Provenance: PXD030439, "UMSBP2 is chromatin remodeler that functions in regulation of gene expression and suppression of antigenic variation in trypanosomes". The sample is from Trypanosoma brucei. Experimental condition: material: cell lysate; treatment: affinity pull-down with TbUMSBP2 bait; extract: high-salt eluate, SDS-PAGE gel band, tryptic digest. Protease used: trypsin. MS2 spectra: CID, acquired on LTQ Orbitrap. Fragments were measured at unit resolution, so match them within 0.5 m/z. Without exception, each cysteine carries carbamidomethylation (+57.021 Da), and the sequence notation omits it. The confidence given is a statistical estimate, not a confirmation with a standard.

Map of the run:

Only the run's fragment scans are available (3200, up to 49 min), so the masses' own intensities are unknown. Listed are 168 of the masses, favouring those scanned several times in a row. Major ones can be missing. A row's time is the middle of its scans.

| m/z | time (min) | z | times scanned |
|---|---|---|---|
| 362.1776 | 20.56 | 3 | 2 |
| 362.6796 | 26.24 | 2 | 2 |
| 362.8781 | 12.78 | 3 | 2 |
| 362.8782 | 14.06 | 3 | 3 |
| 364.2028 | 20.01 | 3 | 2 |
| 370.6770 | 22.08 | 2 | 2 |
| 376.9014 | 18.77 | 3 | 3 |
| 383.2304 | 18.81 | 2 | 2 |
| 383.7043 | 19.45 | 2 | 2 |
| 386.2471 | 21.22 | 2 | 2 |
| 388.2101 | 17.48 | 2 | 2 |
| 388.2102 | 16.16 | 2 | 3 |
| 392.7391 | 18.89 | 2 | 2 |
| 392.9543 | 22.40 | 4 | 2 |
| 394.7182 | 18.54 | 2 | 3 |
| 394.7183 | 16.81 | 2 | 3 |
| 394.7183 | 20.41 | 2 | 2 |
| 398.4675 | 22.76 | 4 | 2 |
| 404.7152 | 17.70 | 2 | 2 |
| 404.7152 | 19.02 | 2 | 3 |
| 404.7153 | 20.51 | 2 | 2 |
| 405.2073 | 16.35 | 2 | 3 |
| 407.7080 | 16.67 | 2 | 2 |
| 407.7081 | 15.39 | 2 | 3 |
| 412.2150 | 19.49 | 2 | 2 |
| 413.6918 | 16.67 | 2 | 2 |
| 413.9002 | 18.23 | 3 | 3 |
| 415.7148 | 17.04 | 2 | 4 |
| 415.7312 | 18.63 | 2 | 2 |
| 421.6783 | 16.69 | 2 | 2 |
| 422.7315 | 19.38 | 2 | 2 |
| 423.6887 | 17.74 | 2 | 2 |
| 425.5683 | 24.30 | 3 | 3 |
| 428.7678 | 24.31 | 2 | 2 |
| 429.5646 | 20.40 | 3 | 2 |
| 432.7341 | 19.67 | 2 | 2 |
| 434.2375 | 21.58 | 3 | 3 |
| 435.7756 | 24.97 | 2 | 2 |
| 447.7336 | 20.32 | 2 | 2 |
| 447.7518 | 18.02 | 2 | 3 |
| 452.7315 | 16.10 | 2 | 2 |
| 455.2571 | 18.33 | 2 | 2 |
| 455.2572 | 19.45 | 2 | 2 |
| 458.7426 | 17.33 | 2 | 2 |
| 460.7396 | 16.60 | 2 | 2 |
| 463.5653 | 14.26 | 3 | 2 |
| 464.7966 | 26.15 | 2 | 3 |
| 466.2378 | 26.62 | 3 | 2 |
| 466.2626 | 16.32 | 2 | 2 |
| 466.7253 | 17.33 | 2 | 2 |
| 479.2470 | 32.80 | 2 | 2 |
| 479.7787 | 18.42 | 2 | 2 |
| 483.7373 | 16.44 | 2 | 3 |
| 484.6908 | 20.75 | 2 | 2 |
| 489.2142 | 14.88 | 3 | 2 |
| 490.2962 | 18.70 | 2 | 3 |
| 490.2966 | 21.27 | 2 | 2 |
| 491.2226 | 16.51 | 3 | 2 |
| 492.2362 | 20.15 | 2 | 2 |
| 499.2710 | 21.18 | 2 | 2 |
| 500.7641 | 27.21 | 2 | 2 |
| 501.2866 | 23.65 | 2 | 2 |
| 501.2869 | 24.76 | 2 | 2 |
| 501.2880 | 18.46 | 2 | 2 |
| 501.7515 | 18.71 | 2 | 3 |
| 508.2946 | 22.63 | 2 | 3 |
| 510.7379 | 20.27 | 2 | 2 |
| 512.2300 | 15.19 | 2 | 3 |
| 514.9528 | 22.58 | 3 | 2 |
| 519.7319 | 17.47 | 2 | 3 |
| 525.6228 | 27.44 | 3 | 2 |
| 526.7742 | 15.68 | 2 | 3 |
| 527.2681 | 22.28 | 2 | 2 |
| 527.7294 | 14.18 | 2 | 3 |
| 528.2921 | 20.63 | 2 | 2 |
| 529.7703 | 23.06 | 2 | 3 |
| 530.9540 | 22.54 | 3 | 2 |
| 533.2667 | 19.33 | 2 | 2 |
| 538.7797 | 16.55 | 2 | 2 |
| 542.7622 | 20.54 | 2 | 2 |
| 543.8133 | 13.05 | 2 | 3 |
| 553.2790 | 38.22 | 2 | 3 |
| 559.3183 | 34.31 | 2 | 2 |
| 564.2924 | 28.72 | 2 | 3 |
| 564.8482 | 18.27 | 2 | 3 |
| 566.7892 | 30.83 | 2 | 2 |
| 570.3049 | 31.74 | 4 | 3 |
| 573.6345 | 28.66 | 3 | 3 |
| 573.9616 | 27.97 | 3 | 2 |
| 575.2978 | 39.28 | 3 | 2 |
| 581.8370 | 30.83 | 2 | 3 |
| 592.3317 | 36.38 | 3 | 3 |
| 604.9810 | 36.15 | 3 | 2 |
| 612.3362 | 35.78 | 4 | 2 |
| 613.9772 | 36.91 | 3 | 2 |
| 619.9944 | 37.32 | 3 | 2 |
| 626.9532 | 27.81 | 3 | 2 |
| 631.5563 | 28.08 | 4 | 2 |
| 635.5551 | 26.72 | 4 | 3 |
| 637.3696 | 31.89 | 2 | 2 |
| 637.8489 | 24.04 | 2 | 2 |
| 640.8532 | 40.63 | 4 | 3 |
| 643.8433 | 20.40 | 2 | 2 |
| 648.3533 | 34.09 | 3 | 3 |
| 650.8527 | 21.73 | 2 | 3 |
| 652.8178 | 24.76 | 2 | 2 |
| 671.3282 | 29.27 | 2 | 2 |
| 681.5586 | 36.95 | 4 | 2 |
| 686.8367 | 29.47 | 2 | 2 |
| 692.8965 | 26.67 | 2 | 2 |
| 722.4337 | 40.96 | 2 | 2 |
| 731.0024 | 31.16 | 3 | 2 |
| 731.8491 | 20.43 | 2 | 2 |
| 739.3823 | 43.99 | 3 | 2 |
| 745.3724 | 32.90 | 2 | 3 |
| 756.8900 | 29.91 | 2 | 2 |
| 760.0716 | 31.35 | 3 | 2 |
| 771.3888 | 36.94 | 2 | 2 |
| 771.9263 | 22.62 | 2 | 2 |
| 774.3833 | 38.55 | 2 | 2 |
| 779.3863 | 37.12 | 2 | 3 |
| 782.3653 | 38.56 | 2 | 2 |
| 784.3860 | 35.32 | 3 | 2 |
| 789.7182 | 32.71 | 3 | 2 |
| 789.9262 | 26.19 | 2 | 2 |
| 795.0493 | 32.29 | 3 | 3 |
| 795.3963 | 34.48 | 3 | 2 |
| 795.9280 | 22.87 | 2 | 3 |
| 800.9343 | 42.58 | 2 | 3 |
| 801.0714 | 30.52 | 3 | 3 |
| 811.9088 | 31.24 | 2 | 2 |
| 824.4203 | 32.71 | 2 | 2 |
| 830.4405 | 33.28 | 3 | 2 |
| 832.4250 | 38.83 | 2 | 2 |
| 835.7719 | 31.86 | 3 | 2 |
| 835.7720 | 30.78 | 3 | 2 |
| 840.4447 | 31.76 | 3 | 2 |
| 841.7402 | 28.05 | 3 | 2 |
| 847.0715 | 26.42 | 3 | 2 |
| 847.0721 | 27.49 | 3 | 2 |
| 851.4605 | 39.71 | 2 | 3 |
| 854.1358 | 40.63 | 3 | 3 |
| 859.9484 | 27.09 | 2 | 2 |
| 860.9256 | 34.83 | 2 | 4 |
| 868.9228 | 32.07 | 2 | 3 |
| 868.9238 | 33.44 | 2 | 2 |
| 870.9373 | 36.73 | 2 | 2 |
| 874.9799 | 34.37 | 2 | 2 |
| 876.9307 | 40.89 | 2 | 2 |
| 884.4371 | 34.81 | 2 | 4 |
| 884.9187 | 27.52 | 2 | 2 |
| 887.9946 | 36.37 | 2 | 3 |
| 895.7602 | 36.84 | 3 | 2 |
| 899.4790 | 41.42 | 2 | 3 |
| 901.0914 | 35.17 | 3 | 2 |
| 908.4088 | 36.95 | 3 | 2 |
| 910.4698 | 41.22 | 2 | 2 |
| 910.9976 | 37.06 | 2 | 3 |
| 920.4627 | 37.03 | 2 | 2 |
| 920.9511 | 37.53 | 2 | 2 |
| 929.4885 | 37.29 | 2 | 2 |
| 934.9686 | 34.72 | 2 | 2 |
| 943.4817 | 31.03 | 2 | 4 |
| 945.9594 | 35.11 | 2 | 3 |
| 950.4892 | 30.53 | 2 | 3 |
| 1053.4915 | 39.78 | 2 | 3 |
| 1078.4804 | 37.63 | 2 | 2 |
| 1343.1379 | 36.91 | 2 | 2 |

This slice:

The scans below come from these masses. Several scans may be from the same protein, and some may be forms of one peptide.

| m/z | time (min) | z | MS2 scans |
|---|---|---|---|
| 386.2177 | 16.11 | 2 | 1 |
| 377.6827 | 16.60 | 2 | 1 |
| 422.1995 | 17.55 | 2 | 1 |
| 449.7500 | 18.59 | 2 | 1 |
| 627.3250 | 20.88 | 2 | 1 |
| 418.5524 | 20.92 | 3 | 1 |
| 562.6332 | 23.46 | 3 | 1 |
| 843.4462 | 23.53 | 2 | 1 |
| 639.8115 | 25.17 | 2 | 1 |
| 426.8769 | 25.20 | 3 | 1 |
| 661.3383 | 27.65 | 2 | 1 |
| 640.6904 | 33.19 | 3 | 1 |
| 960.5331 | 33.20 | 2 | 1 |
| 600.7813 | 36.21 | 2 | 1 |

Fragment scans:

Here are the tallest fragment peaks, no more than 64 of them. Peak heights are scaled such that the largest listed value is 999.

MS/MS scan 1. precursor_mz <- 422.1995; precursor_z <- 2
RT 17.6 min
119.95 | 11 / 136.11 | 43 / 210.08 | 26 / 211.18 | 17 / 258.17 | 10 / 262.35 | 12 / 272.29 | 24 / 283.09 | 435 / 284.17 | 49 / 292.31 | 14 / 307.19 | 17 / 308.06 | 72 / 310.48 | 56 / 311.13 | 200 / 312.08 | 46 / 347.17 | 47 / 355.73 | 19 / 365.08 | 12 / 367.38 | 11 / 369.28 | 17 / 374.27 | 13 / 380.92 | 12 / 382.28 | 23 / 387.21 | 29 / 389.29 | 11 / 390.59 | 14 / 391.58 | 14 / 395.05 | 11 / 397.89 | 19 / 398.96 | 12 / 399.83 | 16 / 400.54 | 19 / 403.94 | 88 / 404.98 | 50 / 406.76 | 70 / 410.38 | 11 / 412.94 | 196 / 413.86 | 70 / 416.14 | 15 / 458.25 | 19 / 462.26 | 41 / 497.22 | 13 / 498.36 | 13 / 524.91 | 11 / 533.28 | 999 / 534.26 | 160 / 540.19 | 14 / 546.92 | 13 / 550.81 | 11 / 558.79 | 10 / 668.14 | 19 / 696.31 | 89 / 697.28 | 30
Candidate: FYADAEK
Conf.: firm
Interpreted peaks:
136.11	immonium Y
283.09	a2
311.13	b2
347.17	y3
382.28	b3
412.94	precursor-H2O++
462.26	y4
533.28	y5
534.26	y5 iso1
696.31	y6
697.28	b6

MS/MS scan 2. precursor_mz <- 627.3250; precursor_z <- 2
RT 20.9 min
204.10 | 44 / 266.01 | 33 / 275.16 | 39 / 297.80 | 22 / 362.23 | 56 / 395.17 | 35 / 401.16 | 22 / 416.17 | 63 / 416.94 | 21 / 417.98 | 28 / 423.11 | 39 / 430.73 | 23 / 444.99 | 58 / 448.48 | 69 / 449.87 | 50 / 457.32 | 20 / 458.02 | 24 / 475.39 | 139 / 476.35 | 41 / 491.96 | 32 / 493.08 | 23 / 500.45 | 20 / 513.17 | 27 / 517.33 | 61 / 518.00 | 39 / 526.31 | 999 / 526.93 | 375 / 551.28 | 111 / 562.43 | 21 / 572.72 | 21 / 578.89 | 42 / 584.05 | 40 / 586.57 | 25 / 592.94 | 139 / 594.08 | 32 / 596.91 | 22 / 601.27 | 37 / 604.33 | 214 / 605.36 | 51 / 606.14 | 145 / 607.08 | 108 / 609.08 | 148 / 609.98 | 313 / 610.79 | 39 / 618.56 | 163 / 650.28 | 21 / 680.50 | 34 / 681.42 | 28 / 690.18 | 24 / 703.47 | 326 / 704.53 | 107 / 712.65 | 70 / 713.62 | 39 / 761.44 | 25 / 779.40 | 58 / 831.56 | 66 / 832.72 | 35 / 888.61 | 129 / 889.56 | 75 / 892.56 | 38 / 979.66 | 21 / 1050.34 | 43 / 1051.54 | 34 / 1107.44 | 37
Candidate: SDYGKVELSAGK
Conf.: firm
Interpreted peaks:
204.10	y2
275.16	y3
362.23	y4
395.17	a4
423.11	b4
457.32	y5-H2O
475.39	y5
476.35	y5 iso1
526.31	y10++
551.28	b5
604.33	y6
605.36	y6 iso1
618.56	precursor-H2O++
650.28	b6
703.47	y7
704.53	y7 iso1
761.44	b7-H2O
779.40	b7
831.56	y8
832.72	y8 iso1
888.61	y9
889.56	y9 iso1
892.56	b8
979.66	b9

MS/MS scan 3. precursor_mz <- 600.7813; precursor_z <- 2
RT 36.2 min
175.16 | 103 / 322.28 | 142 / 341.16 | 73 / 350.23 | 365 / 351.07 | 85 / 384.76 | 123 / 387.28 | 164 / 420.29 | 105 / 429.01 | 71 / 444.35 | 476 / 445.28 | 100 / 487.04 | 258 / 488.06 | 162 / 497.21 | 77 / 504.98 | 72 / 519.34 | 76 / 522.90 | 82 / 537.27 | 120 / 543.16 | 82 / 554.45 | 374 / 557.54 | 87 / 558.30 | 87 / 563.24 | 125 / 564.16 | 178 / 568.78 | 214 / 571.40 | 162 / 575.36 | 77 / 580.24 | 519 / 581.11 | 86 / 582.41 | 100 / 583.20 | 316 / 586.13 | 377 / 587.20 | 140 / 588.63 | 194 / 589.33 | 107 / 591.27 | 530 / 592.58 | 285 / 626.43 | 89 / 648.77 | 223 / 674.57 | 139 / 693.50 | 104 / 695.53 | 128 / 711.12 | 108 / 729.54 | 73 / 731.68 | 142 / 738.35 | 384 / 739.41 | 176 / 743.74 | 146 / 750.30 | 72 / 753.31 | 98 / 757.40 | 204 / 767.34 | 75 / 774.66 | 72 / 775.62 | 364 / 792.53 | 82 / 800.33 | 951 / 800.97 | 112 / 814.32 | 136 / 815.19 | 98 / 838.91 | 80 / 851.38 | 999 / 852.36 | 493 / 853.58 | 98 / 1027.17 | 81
Candidate: YWLM[+15.9949]FGPDR
Conf.: firm
Interpreted peaks:
175.16	y1
322.28	a2
350.23	b2
351.07	b2 iso1
387.28	y3
444.35	y4
519.34	y8++
591.27	y5
729.54	a5
738.35	y6
757.40	b5
814.32	b6
851.38	y7
852.36	y7 iso1

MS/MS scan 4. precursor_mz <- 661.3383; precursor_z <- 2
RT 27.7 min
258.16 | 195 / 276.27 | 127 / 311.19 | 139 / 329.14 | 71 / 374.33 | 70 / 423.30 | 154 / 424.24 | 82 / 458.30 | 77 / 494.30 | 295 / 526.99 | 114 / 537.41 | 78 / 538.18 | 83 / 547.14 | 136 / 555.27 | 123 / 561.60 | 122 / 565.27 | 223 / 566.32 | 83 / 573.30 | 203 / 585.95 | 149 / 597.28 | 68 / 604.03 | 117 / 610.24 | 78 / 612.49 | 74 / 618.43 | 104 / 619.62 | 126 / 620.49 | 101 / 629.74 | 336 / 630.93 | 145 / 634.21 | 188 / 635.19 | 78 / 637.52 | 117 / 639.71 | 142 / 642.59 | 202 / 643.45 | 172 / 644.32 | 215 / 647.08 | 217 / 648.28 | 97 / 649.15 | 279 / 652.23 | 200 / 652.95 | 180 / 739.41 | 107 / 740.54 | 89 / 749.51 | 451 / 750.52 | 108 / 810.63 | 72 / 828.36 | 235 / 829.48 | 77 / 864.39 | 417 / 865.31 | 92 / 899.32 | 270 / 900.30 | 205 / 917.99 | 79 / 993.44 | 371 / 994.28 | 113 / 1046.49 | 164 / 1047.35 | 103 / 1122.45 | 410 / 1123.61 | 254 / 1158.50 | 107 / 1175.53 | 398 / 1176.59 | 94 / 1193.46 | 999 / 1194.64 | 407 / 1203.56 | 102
Candidate: KAEEDALAAFEK
Conf.: firm
Interpreted peaks:
258.16	y2-H2O
276.27	y2
311.19	b3-H2O
329.14	b3
423.30	y3
458.30	b4
494.30	y4
555.27	b5-H2O
565.27	y5
566.32	y5 iso1
573.30	b5
597.28	y11++
644.32	b6
652.23	precursor-H2O++
739.41	b7-H2O
749.51	y7
750.52	y7 iso1
828.36	b8
829.48	b8 iso1
864.39	y8
865.31	y8 iso1
899.32	b9
993.44	y9
994.28	y9 iso1
1046.49	b10
1047.35	b10 iso1
1122.45	y10
1123.61	y10 iso1
1158.50	b11-NH3
1175.53	b11
1176.59	b11 iso1
1193.46	y11
1194.64	y11 iso1

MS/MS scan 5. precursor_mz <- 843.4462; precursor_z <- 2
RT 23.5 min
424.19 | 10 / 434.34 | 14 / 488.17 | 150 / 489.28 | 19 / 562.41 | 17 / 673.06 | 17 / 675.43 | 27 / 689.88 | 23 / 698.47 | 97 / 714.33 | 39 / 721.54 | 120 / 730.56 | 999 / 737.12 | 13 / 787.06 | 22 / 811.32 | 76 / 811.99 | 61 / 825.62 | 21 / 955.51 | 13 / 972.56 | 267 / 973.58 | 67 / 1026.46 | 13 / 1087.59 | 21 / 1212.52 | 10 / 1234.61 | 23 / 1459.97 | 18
Candidate: LLPQM[+15.9949]DPAELKGETK
Conf.: firm
Interpreted peaks:
562.41	y5
675.43	y6
714.33	b6
721.54	y13-H2O++
730.56	y13++
787.06	y14++
811.32	b7
955.51	y9-NH3
972.56	y9
973.58	y9 iso1
1087.59	y10

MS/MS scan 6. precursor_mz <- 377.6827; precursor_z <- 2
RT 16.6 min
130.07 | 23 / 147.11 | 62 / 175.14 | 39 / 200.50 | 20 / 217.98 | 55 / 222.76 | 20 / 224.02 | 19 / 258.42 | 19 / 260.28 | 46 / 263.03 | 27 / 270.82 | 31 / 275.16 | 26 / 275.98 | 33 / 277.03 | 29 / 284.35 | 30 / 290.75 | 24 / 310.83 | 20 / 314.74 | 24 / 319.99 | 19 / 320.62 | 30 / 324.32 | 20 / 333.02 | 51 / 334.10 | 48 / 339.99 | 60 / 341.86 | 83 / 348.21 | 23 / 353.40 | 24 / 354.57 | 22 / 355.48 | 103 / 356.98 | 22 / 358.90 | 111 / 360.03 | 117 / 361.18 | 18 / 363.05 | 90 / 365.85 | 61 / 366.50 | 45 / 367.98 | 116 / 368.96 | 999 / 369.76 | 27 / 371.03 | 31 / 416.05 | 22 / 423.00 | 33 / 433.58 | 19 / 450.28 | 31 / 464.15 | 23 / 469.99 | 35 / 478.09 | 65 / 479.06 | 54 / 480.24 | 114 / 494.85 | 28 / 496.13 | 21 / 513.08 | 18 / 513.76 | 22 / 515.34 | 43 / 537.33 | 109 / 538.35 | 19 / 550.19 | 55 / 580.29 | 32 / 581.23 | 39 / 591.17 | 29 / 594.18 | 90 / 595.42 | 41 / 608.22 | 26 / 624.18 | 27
Candidate: CGGGYIK
Conf.: firm
Interpreted peaks:
147.11	y1
217.98	b2
260.28	y2
275.16	b3
368.96	precursor-H2O++
480.24	y4
537.33	y5
538.35	y5 iso1
594.18	y6
608.22	b6

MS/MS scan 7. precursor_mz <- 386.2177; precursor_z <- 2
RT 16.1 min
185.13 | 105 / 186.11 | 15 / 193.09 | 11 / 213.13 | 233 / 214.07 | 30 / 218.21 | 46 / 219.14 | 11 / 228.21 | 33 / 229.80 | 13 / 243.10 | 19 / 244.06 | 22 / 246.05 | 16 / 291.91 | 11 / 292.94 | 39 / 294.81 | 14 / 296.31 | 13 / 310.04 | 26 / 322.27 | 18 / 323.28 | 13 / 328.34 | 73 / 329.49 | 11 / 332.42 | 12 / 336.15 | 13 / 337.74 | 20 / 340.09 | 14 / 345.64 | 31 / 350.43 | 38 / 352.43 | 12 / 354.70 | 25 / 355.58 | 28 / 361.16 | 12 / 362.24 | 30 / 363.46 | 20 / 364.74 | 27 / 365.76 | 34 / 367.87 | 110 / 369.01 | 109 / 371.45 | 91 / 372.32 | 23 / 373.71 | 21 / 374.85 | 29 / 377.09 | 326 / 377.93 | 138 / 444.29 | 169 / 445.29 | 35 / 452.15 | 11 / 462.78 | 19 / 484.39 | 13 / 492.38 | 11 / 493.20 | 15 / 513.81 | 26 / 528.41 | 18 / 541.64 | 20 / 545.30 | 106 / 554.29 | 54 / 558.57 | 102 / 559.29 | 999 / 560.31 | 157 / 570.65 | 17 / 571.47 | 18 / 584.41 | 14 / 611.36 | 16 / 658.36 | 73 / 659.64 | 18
Candidate: IVDPEAK
Conf.: good
Interpreted peaks:
185.13	a2
213.13	b2
218.21	y2
328.34	b3
377.09	precursor-H2O++
444.29	y4
445.29	y4 iso1
554.29	b5
559.29	y5
560.31	y5 iso1
658.36	y6

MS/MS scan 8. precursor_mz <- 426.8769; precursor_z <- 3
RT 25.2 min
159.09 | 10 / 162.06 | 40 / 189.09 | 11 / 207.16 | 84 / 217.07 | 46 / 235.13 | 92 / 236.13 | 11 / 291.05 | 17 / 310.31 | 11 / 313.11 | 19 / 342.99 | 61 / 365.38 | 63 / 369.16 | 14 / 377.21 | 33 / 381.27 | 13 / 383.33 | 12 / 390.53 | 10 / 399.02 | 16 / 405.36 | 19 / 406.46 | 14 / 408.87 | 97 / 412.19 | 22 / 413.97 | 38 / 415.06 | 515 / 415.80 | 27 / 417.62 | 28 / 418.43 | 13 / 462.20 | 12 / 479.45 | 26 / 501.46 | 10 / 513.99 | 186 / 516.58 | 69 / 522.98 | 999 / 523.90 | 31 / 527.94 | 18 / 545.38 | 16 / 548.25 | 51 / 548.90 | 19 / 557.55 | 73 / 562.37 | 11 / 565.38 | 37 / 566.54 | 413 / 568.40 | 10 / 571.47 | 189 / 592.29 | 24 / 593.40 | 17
Candidate: FSSIDHWTASK
Conf.: firm
Interpreted peaks:
207.16	a2
235.13	b2
365.38	y6++
522.98	y9++
566.54	y10++
592.29	y5

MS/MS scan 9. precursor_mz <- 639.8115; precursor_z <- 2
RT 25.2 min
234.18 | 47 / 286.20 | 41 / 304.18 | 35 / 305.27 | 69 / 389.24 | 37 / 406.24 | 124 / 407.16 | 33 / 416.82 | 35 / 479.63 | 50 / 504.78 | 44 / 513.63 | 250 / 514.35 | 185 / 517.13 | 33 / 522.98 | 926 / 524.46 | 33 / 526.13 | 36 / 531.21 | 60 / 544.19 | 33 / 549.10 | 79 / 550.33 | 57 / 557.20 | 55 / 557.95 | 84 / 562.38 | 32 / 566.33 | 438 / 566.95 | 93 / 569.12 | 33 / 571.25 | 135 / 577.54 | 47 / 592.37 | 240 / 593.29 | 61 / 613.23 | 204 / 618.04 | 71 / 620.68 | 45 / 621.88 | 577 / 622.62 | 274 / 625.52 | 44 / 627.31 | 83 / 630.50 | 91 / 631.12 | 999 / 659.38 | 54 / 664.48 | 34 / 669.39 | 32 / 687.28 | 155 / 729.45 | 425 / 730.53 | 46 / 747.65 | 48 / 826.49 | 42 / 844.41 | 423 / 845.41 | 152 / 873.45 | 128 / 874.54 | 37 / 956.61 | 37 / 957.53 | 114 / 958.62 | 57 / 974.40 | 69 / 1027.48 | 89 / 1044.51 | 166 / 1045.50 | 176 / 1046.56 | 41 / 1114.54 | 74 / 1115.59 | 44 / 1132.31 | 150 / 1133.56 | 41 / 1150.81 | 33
Same neutral mass as scan 8, at another charge and at about the same time. Shared peaks include that scan's y5, y9++ and y10++.
Candidate: FSSIDHWTASK
Conf.: firm
Interpreted peaks:
234.18	y2
304.18	b3-H2O
305.27	y3
389.24	y4-NH3
406.24	y4
522.98	y9++
566.33	y10++
592.37	y5
593.29	y5 iso1
631.12	precursor-H2O++
659.38	a6
669.39	b6-H2O
687.28	b6
729.45	y6
730.53	y6 iso1
826.49	y7-H2O
844.41	y7
845.41	y7 iso1
873.45	b7
874.54	b7 iso1
957.53	y8
958.62	y8 iso1
974.40	b8
1027.48	b9-H2O or y9-NH3
1044.51	y9
1045.50	b9
1046.56	b9 iso1

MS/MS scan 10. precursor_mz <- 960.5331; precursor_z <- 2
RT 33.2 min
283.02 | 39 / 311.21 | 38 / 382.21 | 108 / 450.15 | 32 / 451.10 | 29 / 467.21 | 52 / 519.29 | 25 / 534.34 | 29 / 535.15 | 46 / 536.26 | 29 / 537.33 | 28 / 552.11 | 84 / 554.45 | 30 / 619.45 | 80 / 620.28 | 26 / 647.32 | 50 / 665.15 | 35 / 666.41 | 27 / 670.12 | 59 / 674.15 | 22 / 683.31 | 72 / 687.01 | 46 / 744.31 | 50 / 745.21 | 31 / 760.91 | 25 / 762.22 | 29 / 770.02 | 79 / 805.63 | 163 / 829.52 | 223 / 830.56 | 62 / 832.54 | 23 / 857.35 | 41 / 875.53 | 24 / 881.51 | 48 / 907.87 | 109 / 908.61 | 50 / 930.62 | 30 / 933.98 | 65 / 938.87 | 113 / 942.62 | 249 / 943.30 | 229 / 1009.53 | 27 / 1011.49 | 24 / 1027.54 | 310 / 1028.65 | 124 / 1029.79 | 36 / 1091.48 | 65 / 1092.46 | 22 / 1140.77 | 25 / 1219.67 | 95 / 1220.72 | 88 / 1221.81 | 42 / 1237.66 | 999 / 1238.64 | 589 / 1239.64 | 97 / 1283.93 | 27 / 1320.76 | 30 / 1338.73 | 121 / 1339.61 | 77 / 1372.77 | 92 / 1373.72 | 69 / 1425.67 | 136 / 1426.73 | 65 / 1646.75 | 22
Candidate: FYALSTPLPTPITNEKK
Conf.: firm
Interpreted peaks:
283.02	a2
311.21	b2
382.21	b3
467.21	a4
554.45	a5
619.45	y5 or y11++
665.15	b6-H2O
670.12	y12++
683.31	b6
762.22	b7-H2O
770.02	y14++
805.63	y15++
829.52	y7
830.56	y7 iso1
875.53	b8-H2O
930.62	y8
1009.53	y9-H2O
1027.54	y9
1028.65	y9 iso1
1091.48	b10
1092.46	b10 iso1
1140.77	y10
1219.67	y11-H2O
1220.72	y11-H2O iso1
1237.66	y11
1238.64	y11 iso1
1320.76	y12-H2O
1338.73	y12
1339.61	y12 iso1
1425.67	y13
1426.73	y13 iso1

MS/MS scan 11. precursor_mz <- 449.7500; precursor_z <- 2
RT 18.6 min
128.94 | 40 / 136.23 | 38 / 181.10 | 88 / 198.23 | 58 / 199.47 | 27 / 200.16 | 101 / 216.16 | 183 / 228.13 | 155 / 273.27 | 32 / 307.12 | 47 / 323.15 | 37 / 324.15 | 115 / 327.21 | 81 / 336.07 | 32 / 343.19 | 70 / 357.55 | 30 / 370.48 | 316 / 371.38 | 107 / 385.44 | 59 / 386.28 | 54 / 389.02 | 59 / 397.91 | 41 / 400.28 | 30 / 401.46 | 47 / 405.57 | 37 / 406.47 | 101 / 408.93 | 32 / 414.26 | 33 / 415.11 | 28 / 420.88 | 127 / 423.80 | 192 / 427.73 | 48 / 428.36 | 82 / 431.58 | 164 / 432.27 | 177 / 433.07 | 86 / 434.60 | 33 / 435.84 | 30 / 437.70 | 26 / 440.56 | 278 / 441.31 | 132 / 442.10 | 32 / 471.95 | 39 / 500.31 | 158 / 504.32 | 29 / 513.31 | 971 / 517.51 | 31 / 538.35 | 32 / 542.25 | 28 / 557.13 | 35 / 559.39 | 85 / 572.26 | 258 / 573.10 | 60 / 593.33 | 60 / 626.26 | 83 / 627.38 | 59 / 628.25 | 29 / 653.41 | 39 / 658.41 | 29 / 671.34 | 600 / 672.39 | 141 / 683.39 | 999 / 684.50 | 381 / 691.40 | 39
Candidate: SKGPWAPR
Conf.: firm
Interpreted peaks:
198.23	b2-H2O
216.16	b2
273.27	b3
343.19	y3
370.48	b4
371.38	b4 iso1
406.47	y7++
538.35	b5-H2O
626.26	y5
683.39	y6
684.50	y6 iso1

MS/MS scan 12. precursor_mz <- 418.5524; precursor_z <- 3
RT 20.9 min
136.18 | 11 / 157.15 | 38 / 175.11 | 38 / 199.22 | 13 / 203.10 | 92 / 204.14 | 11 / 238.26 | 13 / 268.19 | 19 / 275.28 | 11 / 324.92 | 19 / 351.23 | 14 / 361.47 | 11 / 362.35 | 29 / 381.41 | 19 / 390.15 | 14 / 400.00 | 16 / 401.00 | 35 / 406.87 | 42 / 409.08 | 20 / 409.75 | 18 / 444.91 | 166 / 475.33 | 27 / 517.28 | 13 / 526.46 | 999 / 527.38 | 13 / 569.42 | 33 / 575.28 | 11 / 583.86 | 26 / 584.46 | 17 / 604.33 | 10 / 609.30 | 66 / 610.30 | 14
The same neutral mass as scan 2, in a different charge state and at about the same time. Shared peaks include scan 2's y4, y5 and y10++.
Candidate: SDYGKVELSAGK
Conf.: firm
Interpreted peaks:
175.11	a2
203.10	b2
362.35	y4
444.91	y9++
475.33	y5
526.46	y10++
583.86	y11++

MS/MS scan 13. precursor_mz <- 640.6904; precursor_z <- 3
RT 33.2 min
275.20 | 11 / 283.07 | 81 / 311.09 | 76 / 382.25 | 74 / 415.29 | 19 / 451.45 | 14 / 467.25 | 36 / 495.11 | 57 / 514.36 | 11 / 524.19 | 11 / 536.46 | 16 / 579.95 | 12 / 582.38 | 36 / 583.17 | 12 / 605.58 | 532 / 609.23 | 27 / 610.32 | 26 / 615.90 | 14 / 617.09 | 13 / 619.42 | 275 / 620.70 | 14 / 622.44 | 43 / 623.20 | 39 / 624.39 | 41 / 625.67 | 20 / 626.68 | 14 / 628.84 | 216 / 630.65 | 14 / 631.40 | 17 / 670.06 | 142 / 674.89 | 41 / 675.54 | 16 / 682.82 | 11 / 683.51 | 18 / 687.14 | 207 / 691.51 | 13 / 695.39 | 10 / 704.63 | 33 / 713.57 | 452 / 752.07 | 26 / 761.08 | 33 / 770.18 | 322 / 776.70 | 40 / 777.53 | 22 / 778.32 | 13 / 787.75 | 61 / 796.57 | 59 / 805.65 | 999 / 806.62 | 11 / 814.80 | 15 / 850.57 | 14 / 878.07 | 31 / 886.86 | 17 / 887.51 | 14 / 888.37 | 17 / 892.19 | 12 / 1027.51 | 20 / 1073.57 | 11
Same neutral mass as scan 10, at another charge and at about the same time. The peaks in common include that scan's b3, y9, y12++, y14++ and y15++.
Candidate: FYALSTPLPTPITNEKK
Conf.: firm
Interpreted peaks:
283.07	a2
382.25	b3
582.38	b5
619.42	y5
670.06	y12++
704.63	y13-H2O++
713.57	y13++
761.08	y14-H2O++
770.18	y14++
796.57	y15-H2O++
805.65	y15++
878.07	y16-H2O++
1027.51	y9

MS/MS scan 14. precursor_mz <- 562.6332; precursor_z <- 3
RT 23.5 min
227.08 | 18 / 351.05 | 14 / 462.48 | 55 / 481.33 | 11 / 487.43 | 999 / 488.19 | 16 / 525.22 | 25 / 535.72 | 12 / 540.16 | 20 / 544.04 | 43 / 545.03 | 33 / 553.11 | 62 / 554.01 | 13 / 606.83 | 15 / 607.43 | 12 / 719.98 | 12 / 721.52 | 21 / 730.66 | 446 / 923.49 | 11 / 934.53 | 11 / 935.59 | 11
Candidate: LLPQM[+15.9949]DPAELKGETK
Conf.: tentative
Interpreted peaks:
525.22	y14+++
721.52	y13-H2O++
730.66	y13++

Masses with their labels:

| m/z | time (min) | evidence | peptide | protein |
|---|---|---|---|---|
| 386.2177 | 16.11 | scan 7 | IVDPEAK | Tb08.10K10.160 |
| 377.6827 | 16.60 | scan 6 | CGGGYIK | Tb08.10K10.160 |
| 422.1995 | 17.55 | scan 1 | FYADAEK | Tb08.10K10.160 |
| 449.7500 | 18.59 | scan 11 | SKGPWAPR | Tb08.10K10.160 |
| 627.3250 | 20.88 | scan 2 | SDYGKVELSAGK | Tb08.10K10.160 |
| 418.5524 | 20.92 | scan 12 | SDYGKVELSAGK | Tb08.10K10.160 |
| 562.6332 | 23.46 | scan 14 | LLPQM[+15.9949]DPAELKGETK (uncertain) | Tb08.10K10.160, if the peptide is right |
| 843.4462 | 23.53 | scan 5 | LLPQM[+15.9949]DPAELKGETK | Tb08.10K10.160 |
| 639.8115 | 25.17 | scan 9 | FSSIDHWTASK | Tb08.10K10.160 |
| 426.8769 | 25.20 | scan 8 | FSSIDHWTASK | Tb08.10K10.160 |
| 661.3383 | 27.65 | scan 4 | KAEEDALAAFEK | Tb08.10K10.160 |
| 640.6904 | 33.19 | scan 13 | FYALSTPLPTPITNEKK | Tb08.10K10.160 |
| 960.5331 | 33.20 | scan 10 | FYALSTPLPTPITNEKK | Tb08.10K10.160 |
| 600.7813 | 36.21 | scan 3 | YWLM[+15.9949]FGPDR | Tb08.10K10.160 |

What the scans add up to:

- Scans 1, 2, 3, 4, 5, 6, 7, 8, 9, 10, 11, 12 and 13: 10 peptides of Calreticulin (Tb08.10K10.160, Q57YU3). These scans cover residues 33-43, 46-64, 76-92, 108-138, 244-250, 273-280 and 355-366 of its 395 residues. Scan 14 may belong here too.